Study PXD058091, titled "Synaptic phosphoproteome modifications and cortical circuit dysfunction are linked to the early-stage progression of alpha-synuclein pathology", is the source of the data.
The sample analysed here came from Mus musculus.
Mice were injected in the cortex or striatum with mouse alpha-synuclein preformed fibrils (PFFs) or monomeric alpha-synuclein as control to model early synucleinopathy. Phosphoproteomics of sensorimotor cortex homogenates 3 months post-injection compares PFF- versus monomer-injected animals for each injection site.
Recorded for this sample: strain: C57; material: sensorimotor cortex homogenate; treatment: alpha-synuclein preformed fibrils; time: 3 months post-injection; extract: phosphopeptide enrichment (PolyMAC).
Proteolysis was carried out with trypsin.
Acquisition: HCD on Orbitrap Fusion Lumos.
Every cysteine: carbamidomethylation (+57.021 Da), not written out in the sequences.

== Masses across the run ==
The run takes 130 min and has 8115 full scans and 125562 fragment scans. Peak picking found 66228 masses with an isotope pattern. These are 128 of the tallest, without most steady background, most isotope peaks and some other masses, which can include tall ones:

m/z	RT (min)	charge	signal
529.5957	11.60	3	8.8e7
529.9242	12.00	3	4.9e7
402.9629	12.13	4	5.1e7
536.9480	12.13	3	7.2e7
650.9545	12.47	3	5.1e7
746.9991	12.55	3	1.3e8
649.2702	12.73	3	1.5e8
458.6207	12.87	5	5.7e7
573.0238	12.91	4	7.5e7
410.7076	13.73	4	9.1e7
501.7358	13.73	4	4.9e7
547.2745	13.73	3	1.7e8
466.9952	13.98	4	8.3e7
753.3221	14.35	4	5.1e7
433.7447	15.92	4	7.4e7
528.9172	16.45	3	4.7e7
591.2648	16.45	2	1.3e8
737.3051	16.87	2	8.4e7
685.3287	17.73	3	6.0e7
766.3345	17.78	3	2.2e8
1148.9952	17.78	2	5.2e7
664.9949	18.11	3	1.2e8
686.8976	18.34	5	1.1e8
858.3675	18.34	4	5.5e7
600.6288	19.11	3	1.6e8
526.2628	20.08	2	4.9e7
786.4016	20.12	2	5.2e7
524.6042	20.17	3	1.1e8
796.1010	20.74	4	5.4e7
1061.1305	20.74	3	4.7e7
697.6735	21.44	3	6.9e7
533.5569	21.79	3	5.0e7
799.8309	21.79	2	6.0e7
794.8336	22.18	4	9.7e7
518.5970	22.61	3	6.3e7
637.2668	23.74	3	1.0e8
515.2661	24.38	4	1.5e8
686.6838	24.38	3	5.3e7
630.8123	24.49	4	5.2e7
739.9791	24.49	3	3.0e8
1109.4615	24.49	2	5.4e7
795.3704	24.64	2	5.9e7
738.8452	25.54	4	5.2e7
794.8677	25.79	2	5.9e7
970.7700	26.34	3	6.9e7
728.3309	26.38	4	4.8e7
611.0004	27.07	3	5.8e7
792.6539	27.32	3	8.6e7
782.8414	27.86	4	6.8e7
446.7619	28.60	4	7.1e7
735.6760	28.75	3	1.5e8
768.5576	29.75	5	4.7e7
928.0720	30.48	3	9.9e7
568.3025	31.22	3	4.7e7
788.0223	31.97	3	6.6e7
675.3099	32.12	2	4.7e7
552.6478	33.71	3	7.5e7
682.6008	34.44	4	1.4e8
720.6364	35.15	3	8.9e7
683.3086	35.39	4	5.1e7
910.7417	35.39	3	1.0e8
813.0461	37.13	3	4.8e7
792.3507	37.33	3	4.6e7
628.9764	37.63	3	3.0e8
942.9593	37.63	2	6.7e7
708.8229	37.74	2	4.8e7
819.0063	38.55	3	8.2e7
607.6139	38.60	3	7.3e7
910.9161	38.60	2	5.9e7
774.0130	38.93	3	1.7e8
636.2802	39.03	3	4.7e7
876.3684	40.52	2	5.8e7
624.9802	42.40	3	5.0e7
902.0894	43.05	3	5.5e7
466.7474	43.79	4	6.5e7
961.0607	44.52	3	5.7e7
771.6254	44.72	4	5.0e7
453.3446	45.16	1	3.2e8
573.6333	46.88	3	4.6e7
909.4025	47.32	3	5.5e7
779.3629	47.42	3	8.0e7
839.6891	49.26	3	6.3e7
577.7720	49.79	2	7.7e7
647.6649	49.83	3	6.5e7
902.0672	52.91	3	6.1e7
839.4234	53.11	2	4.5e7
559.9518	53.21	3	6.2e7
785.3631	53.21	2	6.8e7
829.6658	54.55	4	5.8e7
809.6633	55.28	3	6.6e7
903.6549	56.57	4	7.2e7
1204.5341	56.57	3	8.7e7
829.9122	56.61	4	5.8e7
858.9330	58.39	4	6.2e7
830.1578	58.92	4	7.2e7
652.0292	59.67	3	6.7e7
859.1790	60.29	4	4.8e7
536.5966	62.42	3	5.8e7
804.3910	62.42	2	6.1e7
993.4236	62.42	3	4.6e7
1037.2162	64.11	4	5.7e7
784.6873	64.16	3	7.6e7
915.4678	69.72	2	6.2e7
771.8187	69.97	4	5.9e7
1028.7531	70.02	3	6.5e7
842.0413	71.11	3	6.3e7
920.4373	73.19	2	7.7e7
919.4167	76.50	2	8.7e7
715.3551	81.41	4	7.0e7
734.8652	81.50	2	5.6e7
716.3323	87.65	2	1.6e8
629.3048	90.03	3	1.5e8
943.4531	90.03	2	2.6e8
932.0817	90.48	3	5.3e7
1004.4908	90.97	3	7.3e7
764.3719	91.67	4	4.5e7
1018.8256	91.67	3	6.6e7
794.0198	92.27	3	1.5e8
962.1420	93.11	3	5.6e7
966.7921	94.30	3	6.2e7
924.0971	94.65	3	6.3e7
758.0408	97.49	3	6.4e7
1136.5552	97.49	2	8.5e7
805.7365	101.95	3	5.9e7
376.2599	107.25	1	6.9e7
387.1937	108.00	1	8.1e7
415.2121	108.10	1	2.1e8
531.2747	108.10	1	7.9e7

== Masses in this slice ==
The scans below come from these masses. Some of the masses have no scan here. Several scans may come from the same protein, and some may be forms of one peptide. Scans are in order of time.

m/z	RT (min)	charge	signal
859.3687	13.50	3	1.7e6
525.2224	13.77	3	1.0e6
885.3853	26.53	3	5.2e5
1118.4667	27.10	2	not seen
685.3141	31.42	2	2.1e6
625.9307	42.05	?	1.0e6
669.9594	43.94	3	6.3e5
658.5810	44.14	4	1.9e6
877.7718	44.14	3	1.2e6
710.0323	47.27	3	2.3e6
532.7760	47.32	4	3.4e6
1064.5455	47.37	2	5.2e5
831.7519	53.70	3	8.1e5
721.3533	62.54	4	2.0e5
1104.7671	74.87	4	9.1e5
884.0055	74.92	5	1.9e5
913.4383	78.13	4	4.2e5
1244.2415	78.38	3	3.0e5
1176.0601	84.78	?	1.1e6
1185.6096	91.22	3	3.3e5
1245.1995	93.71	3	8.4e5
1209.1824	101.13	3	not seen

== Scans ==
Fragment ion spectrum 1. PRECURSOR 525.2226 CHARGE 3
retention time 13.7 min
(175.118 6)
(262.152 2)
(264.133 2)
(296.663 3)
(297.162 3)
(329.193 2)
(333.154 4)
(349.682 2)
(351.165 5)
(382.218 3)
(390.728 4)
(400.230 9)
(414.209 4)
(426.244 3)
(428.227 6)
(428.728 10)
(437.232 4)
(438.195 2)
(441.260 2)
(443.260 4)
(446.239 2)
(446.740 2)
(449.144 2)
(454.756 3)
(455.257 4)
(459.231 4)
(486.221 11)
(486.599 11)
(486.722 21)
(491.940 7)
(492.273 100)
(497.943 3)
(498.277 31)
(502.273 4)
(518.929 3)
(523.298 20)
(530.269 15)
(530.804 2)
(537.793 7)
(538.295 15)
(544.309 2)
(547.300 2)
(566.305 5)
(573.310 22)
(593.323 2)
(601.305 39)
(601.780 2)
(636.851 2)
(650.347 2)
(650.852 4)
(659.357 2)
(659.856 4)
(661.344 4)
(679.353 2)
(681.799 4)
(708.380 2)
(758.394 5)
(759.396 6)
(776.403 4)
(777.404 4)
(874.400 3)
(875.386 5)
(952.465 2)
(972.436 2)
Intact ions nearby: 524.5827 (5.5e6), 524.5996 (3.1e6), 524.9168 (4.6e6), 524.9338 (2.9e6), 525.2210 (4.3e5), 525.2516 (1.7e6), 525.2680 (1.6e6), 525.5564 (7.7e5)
Possible peptides: {"LCSRDS(+79.97)ACTPGAAK": "50%", "LCSRDSACT(+79.97)PGAAK": "25%", "LCS(+79.97)RDSACTPGAAK": "15%"}
The doubt is over which residue is modified.
Labelled peaks under the best match: {"y5": 443.260, "y6 +T": 544.309, "y12-98^2": 601.780, "y13-98^2": 681.799, "a3": 333.154}

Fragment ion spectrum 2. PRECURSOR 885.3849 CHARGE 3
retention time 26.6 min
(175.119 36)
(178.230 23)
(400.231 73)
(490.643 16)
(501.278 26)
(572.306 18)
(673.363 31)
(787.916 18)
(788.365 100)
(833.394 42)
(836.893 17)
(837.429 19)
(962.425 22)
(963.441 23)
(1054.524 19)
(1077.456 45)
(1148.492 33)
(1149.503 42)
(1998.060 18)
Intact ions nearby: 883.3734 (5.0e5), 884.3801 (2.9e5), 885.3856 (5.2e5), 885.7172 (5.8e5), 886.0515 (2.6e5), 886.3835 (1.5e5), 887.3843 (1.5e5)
Possible peptides: {"SGTPPRPGSVT(+79.97)NM(+15.99)QADECTATPQR": "40%", "SGT(+79.97)PPRPGSVTNM(+15.99)QADECTATPQR": "30%", "SGTPPRPGS(+79.97)VTNM(+15.99)QADECTATPQR": "10%", "S(+79.97)GTPPRPGSVTNM(+15.99)QADECTATPQR": "5%"}
The doubt is over which residue is modified.
Labelled peaks under the best match: {"y1 +R": 175.119, "y3 +PQ": 400.231, "y4 +T": 501.278, "y5 +A": 572.306, "y6 +T": 673.363, "y7 +C": 833.394, "y8 +E": 962.425, "y9 +D": 1077.456, "y10 +A": 1148.492, "b9": 837.429, "y10 isotope": 1149.503}

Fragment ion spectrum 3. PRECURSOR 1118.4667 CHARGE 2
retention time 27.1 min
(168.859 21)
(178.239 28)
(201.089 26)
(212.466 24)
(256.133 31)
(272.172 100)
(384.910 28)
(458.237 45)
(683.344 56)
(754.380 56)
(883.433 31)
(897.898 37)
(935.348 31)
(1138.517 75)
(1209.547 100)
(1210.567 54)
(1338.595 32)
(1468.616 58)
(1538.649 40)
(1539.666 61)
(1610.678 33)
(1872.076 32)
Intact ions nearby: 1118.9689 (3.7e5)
Possible peptides: {"GAASGPSAAEEAGS(+79.97)EEAGPAGEPR isolated at M+1": "90%"}
Labelled peaks: {"y2 +PR": 272.172, "y4 +GE": 458.237, "y7 +GPA": 683.344, "y8 +A": 754.380, "y9 +E": 883.433, "y12-98": 1138.517, "y13-98": 1209.547, "y14-98": 1338.595, "y16-98": 1538.649, "int AE": 201.089}

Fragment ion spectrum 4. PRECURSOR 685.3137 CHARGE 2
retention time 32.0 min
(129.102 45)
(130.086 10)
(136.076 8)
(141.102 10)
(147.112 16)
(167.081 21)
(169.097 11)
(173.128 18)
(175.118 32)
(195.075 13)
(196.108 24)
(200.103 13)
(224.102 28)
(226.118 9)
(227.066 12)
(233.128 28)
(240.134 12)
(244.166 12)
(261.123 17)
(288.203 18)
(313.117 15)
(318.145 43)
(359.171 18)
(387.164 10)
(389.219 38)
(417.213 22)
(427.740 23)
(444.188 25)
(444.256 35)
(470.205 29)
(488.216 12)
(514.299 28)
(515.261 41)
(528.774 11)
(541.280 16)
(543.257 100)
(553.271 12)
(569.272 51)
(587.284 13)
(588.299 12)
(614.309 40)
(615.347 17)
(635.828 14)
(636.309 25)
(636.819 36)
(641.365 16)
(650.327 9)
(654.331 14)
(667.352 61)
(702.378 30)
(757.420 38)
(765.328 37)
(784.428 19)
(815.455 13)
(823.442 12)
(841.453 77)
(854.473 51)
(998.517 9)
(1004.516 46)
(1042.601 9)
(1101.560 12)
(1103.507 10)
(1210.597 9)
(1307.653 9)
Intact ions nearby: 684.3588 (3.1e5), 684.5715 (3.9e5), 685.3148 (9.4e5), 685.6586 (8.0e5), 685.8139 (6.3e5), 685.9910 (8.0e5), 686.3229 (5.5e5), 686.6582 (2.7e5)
Possible peptides: {"TS(+79.97)PYGVPGSPATR": "75%", "T(+79.97)SPYGVPGSPATR": "20%"}
The doubt is over which residue is modified.
Labelled peaks under the best match: {"y1 +R": 175.118, "y4 +PAT": 444.256, "y6 +GS": 588.299, "y8 +VP": 784.428, "y9 +G": 841.453, "y10 +Y": 1004.516, "y11 +P": 1101.560, "y7-18": 667.352, "y9-18": 823.442, "b5-98": 488.216, "b6-98": 587.284, "int PYG": 318.145, "int PYGV": 417.213, "imm. Y": 136.076}

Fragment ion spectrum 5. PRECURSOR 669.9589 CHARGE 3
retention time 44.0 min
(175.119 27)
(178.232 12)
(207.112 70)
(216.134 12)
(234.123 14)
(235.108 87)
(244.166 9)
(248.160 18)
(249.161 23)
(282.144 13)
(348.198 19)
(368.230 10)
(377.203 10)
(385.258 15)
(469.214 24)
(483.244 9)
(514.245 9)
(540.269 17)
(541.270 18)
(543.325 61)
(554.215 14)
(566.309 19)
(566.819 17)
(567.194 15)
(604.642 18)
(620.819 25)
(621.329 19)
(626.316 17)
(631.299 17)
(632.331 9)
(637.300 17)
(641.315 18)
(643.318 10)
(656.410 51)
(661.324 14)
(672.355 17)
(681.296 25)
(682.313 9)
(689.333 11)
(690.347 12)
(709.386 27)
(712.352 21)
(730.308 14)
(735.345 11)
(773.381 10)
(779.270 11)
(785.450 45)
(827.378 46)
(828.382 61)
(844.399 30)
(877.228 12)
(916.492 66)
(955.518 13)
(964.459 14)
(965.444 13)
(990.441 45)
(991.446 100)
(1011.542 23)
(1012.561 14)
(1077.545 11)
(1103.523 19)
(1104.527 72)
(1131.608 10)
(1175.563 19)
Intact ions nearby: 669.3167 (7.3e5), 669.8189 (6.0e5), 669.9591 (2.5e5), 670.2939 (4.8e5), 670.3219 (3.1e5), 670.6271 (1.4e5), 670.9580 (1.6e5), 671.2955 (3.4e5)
Possible peptides: {"S(+79.97)RSSS(+79.97)PDSKMELGTPLR": "45%", "SRSS(+79.97)S(+79.97)PDSKMELGTPLR": "15%", "SRS(+79.97)SS(+79.97)PDSKMELGTPLR": "10%", "S(+79.97)RSS(+79.97)SPDSKMELGTPLR": "10%", "something unlisted": "20%"}
The doubt is over which residue is modified.
Labelled peaks under the best match: {"y1 +R": 175.119, "y3 +PL": 385.258, "y5 +GT": 543.325, "y6 +L": 656.410, "y7 +E": 785.450, "y8 +M": 916.492, "y10 +SK": 1131.608, "y10^2": 566.309, "y12^2 +PD": 672.355, "y3-17": 368.230, "b5-98": 567.194, "b7-98": 779.270, "parent-98^3": 637.300}
Further peaks fit a co-eluting peptide: YALYDATYETK, charge 2, m/z 669.32; its peaks: b2 235.108, y2 248.160, y3 377.203, y4 540.269, y5 641.315, y6 712.352, y7 827.378, y8 990.441, y9 1103.523

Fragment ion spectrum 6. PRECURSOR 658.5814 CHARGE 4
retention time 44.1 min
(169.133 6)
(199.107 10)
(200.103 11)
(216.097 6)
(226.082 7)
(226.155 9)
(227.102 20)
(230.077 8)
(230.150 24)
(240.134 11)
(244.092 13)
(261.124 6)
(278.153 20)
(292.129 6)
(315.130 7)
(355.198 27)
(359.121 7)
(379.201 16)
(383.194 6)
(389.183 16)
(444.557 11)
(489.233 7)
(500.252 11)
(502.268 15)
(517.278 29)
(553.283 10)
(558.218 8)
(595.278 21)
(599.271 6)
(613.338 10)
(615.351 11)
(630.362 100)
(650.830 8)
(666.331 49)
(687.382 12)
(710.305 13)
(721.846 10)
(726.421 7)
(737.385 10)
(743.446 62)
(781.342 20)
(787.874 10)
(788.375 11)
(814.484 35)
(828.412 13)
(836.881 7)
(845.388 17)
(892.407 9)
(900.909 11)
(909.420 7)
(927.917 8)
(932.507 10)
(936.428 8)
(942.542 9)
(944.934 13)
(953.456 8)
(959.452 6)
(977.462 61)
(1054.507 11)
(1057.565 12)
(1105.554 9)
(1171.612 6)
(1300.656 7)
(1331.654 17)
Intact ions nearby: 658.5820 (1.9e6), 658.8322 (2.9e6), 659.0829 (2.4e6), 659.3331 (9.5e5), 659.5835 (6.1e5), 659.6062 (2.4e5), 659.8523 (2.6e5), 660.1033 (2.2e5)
Possible peptides: {"KPYQLIAQDNEPEKPVADSETKM": "99%"}
Labelled peaks: {"y2 +KM": 278.153, "y3 +T": 379.201, "y5 +SE": 595.278, "y6 +D": 710.305, "y7 +A": 781.342, "y9 +PV": 977.462, "y9^2": 489.233, "y10 +K": 1105.554, "y10^2": 553.283, "y12 +PE": 1331.654, "y12^2": 666.331, "y12^3": 444.557, "y14^2 +NE": 787.874, "y15^2 +D": 845.388, "y16^2 +Q": 909.420, "y17^2 +A": 944.934, "b2 +KP": 226.155, "b4 +YQ": 517.278, "b5 +L": 630.362, "b6 +I": 743.446, "b7 +A": 814.484, "b8 +Q": 942.542, "b9 +D": 1057.565, "b10 +N": 1171.612, "b11 +E": 1300.656, "b11^2": 650.830, "y2-17": 261.124, "y9-18": 959.452, "y13-18^2": 721.846, "y15-17^2": 836.881, "y16-17^2": 900.909, "y17-17^2": 936.428, "b4-17": 500.252, "b5-17": 613.338, "b6-17": 726.421, "int EP-28": 199.107, "int AQ": 200.103, "int QD-28": 216.097, "int EP": 227.102, "int DN": 230.077, "int TK": 230.150, "int QD": 244.092, "int YQ": 292.129, "int AQD": 315.130, "int PEK": 355.198, "int DNE": 359.121, "int PVAD": 383.194, "int PYQ": 389.183, "int PYQL": 502.268, "int PVADSE": 599.271, "int PYQLI": 615.351, "y14^2 isotope": 788.375}

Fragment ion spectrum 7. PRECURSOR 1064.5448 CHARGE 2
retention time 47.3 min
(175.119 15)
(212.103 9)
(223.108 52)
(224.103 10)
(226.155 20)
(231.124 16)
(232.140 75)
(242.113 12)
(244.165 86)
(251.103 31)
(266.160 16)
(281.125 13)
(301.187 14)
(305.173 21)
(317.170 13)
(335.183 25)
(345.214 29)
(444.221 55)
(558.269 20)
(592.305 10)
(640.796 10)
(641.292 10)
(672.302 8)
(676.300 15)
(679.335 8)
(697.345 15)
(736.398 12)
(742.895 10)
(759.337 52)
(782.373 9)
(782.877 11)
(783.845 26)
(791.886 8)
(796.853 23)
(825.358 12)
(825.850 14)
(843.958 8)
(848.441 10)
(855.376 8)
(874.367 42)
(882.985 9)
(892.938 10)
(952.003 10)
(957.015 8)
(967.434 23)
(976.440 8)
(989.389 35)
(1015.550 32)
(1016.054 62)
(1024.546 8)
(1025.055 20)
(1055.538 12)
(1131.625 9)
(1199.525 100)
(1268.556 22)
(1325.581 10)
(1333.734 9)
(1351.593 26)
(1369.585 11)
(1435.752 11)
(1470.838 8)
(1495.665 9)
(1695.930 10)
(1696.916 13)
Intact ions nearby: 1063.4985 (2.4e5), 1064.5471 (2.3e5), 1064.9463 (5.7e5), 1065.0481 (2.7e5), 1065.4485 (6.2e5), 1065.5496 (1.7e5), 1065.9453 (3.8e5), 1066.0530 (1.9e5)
Possible peptides: {"KHS(+79.97)PQHTTTLSLSTLATPK": "90%"}
Labelled peaks: {"y2 +PK": 244.165, "y3 +T": 345.214, "y13": 1333.734, "y14 +H": 1470.838, "y16 +PQ": 1695.930, "b2 +KH": 266.160, "y2-18": 226.155, "y17-98^2": 882.985, "b3-98": 335.183, "b6-98": 697.345, "b11-18^2": 640.796, "b11-17^2": 641.292, "parent-98^2": 1015.550, "parent-18^2": 1055.538, "parent-98^2 isotope": 1016.054}

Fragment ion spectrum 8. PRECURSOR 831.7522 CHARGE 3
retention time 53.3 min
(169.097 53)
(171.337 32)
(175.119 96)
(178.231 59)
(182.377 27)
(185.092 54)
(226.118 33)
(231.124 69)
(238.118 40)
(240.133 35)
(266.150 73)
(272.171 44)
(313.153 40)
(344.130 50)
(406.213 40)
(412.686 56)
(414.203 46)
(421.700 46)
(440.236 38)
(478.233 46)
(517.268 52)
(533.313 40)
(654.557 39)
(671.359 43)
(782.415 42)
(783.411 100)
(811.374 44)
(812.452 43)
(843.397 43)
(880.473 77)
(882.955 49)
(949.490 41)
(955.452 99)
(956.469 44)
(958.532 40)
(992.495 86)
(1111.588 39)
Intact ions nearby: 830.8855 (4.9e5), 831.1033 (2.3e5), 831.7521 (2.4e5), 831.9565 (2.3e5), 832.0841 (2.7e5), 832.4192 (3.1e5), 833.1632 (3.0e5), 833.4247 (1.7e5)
Possible peptides: {"APPGPLPPAASPGPPAAS(+79.97)PPAAPSSPR isolated at M+1": "60%", "APPGPLPPAAS(+79.97)PGPPAASPPAAPSSPR isolated at M+1": "20%", "something unlisted": "20%"}
The doubt is over which residue is modified.
Labelled peaks under the best match: {"y1 +R": 175.119, "y2 +P": 272.171, "y8": 782.415, "y9^2 +P": 440.236, "b2 +AP": 169.097, "b3 +P": 266.150, "b6 +GPL": 533.313, "y20-98^2": 882.955, "int PAA": 240.133, "int ASPG": 313.153}

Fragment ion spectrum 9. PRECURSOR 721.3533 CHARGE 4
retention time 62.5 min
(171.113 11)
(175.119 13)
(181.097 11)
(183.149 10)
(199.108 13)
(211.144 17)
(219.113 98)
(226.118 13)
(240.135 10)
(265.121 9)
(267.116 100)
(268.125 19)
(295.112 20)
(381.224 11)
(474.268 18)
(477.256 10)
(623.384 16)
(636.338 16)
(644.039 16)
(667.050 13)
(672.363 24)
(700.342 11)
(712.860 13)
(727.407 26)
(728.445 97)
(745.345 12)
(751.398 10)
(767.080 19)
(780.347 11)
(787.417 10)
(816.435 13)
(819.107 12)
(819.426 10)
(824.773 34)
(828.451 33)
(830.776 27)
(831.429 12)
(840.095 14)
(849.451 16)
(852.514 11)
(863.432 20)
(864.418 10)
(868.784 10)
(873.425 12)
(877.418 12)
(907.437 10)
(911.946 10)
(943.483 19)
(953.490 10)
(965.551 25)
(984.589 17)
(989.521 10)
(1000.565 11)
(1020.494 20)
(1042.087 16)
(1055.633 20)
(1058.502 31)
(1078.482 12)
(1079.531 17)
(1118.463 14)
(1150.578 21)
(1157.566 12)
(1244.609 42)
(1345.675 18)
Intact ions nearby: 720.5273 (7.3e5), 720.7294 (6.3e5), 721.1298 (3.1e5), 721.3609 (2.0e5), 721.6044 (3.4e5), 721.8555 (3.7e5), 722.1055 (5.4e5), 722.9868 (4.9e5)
Possible peptides: {"YMSSDTTS(+79.97)PELREHLAQKPVFLPR": "45%", "YMS(+79.97)SDTTSPELREHLAQKPVFLPR": "15%", "YMSS(+79.97)DTTSPELREHLAQKPVFLPR": "15%", "YMSSDT(+79.97)TSPELREHLAQKPVFLPR": "10%", "something unlisted": "15%"}
The doubt is over which residue is modified.
Labelled peaks under the best match: {"y1 +R": 175.119, "y6": 728.445, "y8 +QK": 984.589, "y9 +A": 1055.633, "y14^2": 852.514, "y16^2 +PE": 965.551, "y16^3": 644.039, "y19^3 +TTS(+79.97)": 767.080, "y22^3 +SSD": 863.432, "b2 +YM": 295.112, "a2": 267.116}

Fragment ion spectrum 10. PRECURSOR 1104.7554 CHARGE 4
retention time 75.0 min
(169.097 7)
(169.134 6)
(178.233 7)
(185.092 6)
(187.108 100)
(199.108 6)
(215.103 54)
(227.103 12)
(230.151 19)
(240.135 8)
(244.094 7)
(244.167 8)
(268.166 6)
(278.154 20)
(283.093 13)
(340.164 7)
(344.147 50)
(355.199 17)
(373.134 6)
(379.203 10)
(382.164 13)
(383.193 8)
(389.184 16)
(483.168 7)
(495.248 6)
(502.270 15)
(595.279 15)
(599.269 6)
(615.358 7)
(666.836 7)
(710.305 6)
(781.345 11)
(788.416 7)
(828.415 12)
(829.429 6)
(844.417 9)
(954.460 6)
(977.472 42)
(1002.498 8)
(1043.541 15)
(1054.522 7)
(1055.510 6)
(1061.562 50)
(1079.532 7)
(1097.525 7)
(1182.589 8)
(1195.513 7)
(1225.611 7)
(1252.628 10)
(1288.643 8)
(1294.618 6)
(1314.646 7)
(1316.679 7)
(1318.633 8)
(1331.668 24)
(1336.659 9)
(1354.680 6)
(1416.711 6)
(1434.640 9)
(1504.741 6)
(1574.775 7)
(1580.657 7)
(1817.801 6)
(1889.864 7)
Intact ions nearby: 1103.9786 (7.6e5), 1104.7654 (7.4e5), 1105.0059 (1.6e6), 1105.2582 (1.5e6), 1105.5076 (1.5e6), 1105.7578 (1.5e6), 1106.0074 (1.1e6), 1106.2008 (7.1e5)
Against scan 6, the neutral mass is about 1784.70 Da heavier. Recurring here: scan 6's y2, y3, y5, y6, y7, y9 and y12.
Possible peptides: {"DVEMGNS(+79.97)VIEENEMKKPYQLIAQDNEPEKPVADSETKM": "75%", "DVEMGNSVIEENEMKKPY(+79.97)QLIAQDNEPEKPVADSETKM": "15%"}
The doubt is over which residue is modified.
Labelled peaks under the best match: {"y2 +KM": 278.154, "y3 +T": 379.203, "y5 +SE": 595.279, "y6 +D": 710.305, "y7 +A": 781.345, "y9 +PV": 977.472, "y12 +PEK": 1331.668, "b2 +DV": 215.103, "b3 +E": 344.147, "y12-17": 1314.646, "a2": 187.108, "int EP-28": 199.108, "int EP": 227.103, "int TK": 230.151, "int EN": 244.094, "int PVA": 268.166, "int PEK": 355.199, "int EEN": 373.134, "int PVAD": 383.193, "int PYQ": 389.184, "int PYQL": 502.270, "int PVADSE": 599.269, "int PYQLI": 615.358}

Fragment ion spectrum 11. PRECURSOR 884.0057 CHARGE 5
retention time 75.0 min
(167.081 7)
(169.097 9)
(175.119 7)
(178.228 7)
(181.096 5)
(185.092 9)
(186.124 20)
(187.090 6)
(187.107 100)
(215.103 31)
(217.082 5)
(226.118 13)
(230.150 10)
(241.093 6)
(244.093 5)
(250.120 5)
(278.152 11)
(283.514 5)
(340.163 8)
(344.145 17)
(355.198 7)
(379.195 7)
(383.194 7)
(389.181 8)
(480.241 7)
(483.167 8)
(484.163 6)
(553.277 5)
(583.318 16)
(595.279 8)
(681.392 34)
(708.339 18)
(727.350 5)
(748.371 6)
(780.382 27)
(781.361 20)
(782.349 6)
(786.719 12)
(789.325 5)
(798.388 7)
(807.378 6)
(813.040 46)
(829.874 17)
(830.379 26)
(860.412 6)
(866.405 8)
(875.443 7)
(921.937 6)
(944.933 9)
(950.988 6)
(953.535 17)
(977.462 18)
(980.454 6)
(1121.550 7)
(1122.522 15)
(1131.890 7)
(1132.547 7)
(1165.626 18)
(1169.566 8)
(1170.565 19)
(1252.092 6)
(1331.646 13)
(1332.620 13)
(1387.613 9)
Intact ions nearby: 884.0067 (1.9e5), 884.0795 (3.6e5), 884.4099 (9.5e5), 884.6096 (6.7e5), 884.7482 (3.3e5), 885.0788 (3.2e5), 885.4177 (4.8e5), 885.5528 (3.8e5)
Compared with scan 6, the neutral mass is about 1784.70 Da heavier. Shared peaks include that scan's y2, y3, y5, y9, y10^2, y12 and y17^2.
Possible peptides: {"DVEMGNS(+79.97)VIEENEMKKPYQLIAQDNEPEKPVADSETKM": "60%", "DVEMGNSVIEENEMKKPY(+79.97)QLIAQDNEPEKPVADSETKM": "30%"}
The doubt is over which residue is modified.
Labelled peaks under the best match: {"y2 +KM": 278.152, "y3 +T": 379.195, "y5 +SE": 595.279, "y9": 977.462, "y10^2 +K": 553.277, "y12 +PE": 1331.646, "y17^2": 944.933, "y20^3 +QLI": 748.371, "y22^2 +PY": 1252.092, "b2 +DV": 215.103, "b3 +E": 344.145, "y3-18^2": 181.096, "a2": 187.107, "int PEK": 355.198, "int PVAD": 383.194, "int PYQ": 389.181}

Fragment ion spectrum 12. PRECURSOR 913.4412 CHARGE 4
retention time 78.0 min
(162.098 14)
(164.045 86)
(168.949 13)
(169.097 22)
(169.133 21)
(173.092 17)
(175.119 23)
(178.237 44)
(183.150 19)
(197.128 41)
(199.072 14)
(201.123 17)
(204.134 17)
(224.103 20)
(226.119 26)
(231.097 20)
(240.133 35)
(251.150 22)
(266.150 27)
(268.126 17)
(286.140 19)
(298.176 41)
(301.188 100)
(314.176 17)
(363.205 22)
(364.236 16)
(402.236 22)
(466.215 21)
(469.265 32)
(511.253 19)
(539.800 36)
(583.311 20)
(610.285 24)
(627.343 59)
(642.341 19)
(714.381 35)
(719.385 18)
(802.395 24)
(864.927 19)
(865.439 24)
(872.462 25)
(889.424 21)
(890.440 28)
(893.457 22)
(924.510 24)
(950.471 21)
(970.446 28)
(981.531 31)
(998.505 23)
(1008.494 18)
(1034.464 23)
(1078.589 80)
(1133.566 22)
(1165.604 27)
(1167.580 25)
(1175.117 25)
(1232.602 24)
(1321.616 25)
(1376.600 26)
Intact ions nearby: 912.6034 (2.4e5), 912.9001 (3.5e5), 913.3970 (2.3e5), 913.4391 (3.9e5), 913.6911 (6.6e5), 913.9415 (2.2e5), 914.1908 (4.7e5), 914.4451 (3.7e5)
Possible peptides: {"AMVADNSVGDIESPVTPSTPGS(+79.97)PPVSPGPLSPGATPGK": "50%", "AMVADNSVGDIES(+79.97)PVTPSTPGSPPVSPGPLSPGATPGK": "20%", "AMVADNS(+79.97)VGDIESPVTPSTPGSPPVSPGPLSPGATPGK": "10%", "something unlisted": "20%"}
The doubt is over which residue is modified.
Labelled peaks under the best match: {"y2 +GK": 204.134, "y3 +P": 301.188, "y4 +T": 402.236, "y7 +PGA": 627.343, "y7^2": 314.176, "y8 +S": 714.381, "y10 +PL": 924.510, "y11 +G": 981.531, "y12 +P": 1078.589, "y12^2": 539.800, "y13 +S": 1165.604, "y13^2": 583.311, "y19^2": 890.440, "int PGA": 226.119, "int VAD": 286.140, "int PVT": 298.176}

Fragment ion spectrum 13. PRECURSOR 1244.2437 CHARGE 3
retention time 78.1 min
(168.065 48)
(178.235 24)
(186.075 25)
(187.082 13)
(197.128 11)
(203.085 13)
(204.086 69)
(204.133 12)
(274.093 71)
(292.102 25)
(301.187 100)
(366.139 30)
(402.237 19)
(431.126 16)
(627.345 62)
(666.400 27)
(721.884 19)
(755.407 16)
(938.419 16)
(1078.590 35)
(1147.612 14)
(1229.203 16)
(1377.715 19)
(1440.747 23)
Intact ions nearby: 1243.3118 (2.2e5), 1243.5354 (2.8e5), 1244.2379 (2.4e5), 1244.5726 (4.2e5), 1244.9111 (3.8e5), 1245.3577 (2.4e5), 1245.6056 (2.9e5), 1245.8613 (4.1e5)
Possible peptides: {"AMVADNSVGDIES(+79.97)PVTPSTPGSPPVS(+79.97)PGPLSPGATPGK": "20%", "AMVADNS(+79.97)VGDIESPVTPSTPGSPPVS(+79.97)PGPLSPGATPGK": "10%", "AMVADNSVGDIESPVT(+79.97)PSTPGSPPVS(+79.97)PGPLSPGATPGK": "10%", "AMVADNSVGDIESPVTPSTPGS(+79.97)PPVS(+79.97)PGPLSPGATPGK": "5%", "something unlisted": "55%"}
The doubt is over which residue is modified.
Labelled peaks under the best match: {"y2 +GK": 204.133, "y3 +P": 301.187, "y4 +T": 402.237, "y7 +PGA": 627.345, "y12": 1078.590, "b2 +AM": 203.085, "y13-98": 1147.612}

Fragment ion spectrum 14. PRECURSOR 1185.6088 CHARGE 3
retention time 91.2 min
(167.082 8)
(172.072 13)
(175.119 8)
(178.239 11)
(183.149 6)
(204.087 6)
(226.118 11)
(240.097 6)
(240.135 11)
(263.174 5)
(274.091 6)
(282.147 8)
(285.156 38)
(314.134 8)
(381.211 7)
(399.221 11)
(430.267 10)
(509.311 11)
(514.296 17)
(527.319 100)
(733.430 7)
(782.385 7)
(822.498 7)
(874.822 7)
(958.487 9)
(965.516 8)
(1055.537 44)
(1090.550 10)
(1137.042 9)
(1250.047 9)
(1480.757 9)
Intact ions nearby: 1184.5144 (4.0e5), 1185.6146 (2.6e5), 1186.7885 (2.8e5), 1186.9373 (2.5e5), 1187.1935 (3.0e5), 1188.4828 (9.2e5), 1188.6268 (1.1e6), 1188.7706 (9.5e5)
Possible peptides: {"NGIYPLTAFGLPRPQQPQQEEVTS(+79.97)PVVPPSVK isolated at M+1": "50%", "NGIYPLTAFGLPRPQQPQQEEVT(+79.97)SPVVPPSVK isolated at M+1": "10%", "something unlisted": "40%"}
The doubt is over which residue is modified.
Labelled peaks under the best match: {"y4": 430.267, "y5 +P": 527.319, "y10": 1090.550, "b2 +NG": 172.072, "b3 +I": 285.156, "y5-18": 509.311, "int PQ": 226.118, "int PPS": 282.147, "int VPPS": 381.211}

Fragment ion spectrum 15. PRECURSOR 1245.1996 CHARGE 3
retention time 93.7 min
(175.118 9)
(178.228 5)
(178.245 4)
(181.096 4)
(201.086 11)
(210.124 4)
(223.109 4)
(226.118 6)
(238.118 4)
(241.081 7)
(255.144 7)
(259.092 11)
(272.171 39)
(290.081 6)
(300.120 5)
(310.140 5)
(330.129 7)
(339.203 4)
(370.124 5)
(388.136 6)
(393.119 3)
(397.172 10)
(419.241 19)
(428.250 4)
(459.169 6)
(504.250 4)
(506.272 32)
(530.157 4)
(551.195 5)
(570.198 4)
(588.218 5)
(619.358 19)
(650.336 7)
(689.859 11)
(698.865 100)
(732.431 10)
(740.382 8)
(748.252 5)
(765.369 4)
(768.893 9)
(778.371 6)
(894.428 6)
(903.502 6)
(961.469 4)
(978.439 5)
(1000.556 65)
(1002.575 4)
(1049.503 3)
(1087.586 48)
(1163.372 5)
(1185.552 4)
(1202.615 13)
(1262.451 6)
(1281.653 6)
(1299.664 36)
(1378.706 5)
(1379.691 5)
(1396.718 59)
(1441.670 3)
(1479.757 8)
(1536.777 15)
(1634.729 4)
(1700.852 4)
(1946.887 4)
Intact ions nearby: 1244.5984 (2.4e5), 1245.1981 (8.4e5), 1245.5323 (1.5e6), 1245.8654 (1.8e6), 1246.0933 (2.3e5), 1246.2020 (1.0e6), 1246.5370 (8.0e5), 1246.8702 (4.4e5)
Possible peptides: {"AEEEECENDGVGGSLLCSYGT(+79.97)PPDSPGNLLSFPR": "99%"}
Labelled peaks: {"y1 +R": 175.118, "y2 +P": 272.171, "y3 +F": 419.241, "y3^2": 210.124, "y4 +S": 506.272, "y5 +L": 619.358, "y6 +L": 732.431, "y8 +GN": 903.502, "y9 +P": 1000.556, "y10 +S": 1087.586, "y11 +D": 1202.615, "y12 +P": 1299.664, "y12^2": 650.336, "y13 +P": 1396.718, "y13^2": 698.865, "y15 +GT(+79.97)": 1634.729, "b2 +AE": 201.086, "b3 +E": 330.129, "b4 +E": 459.169, "b5 +E": 588.218, "b6 +C": 748.252, "b10": 1163.372, "b11 +V": 1262.451, "y2-17": 255.144, "y12-18": 1281.653, "y13-18": 1378.706, "y13-17": 1379.691, "y13-18^2": 689.859, "y14-98": 1479.757, "y14-98^2": 740.382, "y15-98": 1536.777, "y15-98^2": 768.893, "y18-98": 1946.887, "b5-18": 570.198, "int EE-18": 241.081, "int EE": 259.092, "int EC": 290.081, "int PDS": 300.120, "int PPD": 310.140, "int EEE-18": 370.124, "int EEE": 388.136, "int PPDS": 397.172, "int NLLS": 428.250}

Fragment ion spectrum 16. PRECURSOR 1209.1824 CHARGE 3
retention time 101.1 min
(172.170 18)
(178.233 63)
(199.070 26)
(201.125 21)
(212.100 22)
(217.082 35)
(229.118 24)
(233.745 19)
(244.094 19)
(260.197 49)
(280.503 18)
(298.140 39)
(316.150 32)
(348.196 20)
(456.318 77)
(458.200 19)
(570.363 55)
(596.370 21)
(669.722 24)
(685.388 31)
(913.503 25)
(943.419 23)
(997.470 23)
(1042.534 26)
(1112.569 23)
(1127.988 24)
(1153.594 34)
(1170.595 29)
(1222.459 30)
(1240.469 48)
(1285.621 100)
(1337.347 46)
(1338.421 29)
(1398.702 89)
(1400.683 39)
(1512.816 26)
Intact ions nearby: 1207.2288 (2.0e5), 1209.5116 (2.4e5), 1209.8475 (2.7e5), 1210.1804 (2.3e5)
Possible peptides: {"TGGGGGAS(+79.97)GS(+79.97)DEDEVSEVESFILDQEDLDNPVLK": "30%", "TGGGGGASGS(+79.97)DEDEVSEVES(+79.97)FILDQEDLDNPVLK": "15%", "TGGGGGASGSDEDEVS(+79.97)EVES(+79.97)FILDQEDLDNPVLK": "15%", "TGGGGGASGS(+79.97)DEDEVS(+79.97)EVESFILDQEDLDNPVLK": "10%", "something unlisted": "30%"}
The doubt is over which residue is modified.
Labelled peaks under the best match: {"y2 +LK": 260.197, "y4 +PV": 456.318, "y5 +N": 570.363, "y6 +D": 685.388, "y8 +DL": 913.503, "y9 +E": 1042.534, "y10 +Q": 1170.595, "y11 +D": 1285.621, "y12 +L": 1398.702, "b7": 458.200, "b14": 1337.347, "y10-17": 1153.594, "int SE-18": 199.070, "int EV-28": 201.125, "int SE": 217.082, "int EV": 229.118, "int DQ": 244.094, "int EVS-18": 298.140, "int EVS": 316.150}

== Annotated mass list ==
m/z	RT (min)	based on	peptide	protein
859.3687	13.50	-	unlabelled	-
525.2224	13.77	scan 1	LCSRDS(+79.97)ACTPGAAK (site uncertain)	Hcn2
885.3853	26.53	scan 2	SGTPPRPGSVT(+79.97)NM(+15.99)QADECTATPQR (site uncertain)	Srrm2
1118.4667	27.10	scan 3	GAASGPSAAEEAGS(+79.97)EEAGPAGEPR isolated at M+1	Hcn2
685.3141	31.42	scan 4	TS(+79.97)PYGVPGSPATR (site uncertain)	Hcn2
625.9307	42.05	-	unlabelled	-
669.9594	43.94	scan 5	S(+79.97)RSSS(+79.97)PDSKMELGTPLR (site uncertain)	Srrm2
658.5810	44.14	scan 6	KPYQLIAQDNEPEKPVADSETKM	Slc1a3
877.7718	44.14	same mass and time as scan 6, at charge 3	KPYQLIAQDNEPEKPVADSETKM	Slc1a3
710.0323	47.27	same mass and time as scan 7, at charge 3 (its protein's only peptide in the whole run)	KHS(+79.97)PQHTTTLSLSTLATPK	Efnb2 (rests on one peptide)
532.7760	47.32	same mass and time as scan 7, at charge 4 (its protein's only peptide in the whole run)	KHS(+79.97)PQHTTTLSLSTLATPK	Efnb2 (rests on one peptide)
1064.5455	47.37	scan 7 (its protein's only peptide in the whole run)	KHS(+79.97)PQHTTTLSLSTLATPK	Efnb2 (rests on one peptide)
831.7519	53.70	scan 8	APPGPLPPAASPGPPAAS(+79.97)PPAAPSSPR isolated at M+1 (uncertain)	Hcn2, if the peptide is right
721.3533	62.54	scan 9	YMSSDTTS(+79.97)PELREHLAQKPVFLPR (site uncertain)	Sin3a
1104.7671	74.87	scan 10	DVEMGNS(+79.97)VIEENEMKKPYQLIAQDNEPEKPVADSETKM (site uncertain)	Slc1a3
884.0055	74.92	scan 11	DVEMGNS(+79.97)VIEENEMKKPYQLIAQDNEPEKPVADSETKM (site uncertain)	Slc1a3
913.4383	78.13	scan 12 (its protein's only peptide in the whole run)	AMVADNSVGDIESPVTPSTPGS(+79.97)PPVSPGPLSPGATPGK (only a guess)	Rell1, if the peptide is right (rests on one peptide)
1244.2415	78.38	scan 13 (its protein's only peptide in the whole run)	AMVADNSVGDIES(+79.97)PVTPSTPGSPPVS(+79.97)PGPLSPGATPGK (only a guess)	Rell1, if the peptide is right (rests on one peptide)
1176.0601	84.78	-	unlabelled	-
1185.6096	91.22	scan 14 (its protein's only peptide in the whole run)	NGIYPLTAFGLPRPQQPQQEEVTS(+79.97)PVVPPSVK isolated at M+1 (only a guess)	Nrbp1, if the peptide is right (rests on one peptide)
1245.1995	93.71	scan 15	AEEEECENDGVGGSLLCSYGT(+79.97)PPDSPGNLLSFPR	Pip4k2b
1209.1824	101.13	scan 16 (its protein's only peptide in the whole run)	TGGGGGAS(+79.97)GS(+79.97)DEDEVSEVESFILDQEDLDNPVLK (only a guess)	Ankhd1, if the peptide is right (rests on one peptide)

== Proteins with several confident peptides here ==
- Scans 1, 3 and 4: 3 peptides of Potassium/sodium hyperpolarization-activated cyclic nucleotide-gated channel 2 (Hcn2, O88703). These scans cover residues 62-75, 106-129 and 763-775 of its 863 residues. Scan 8 may belong here too.
- Scans 2 and 5: 2 peptides of Serine/arginine repetitive matrix protein 2 (Srrm2, Q8BTI8). These scans cover residues 821-844 and 942-958 of its 2703 residues.
- Scans 6, 10 and 11: 2 peptides of Excitatory amino acid transporter 1 (Slc1a3, P56564). These scans cover residues 506-543 of its 543 residues.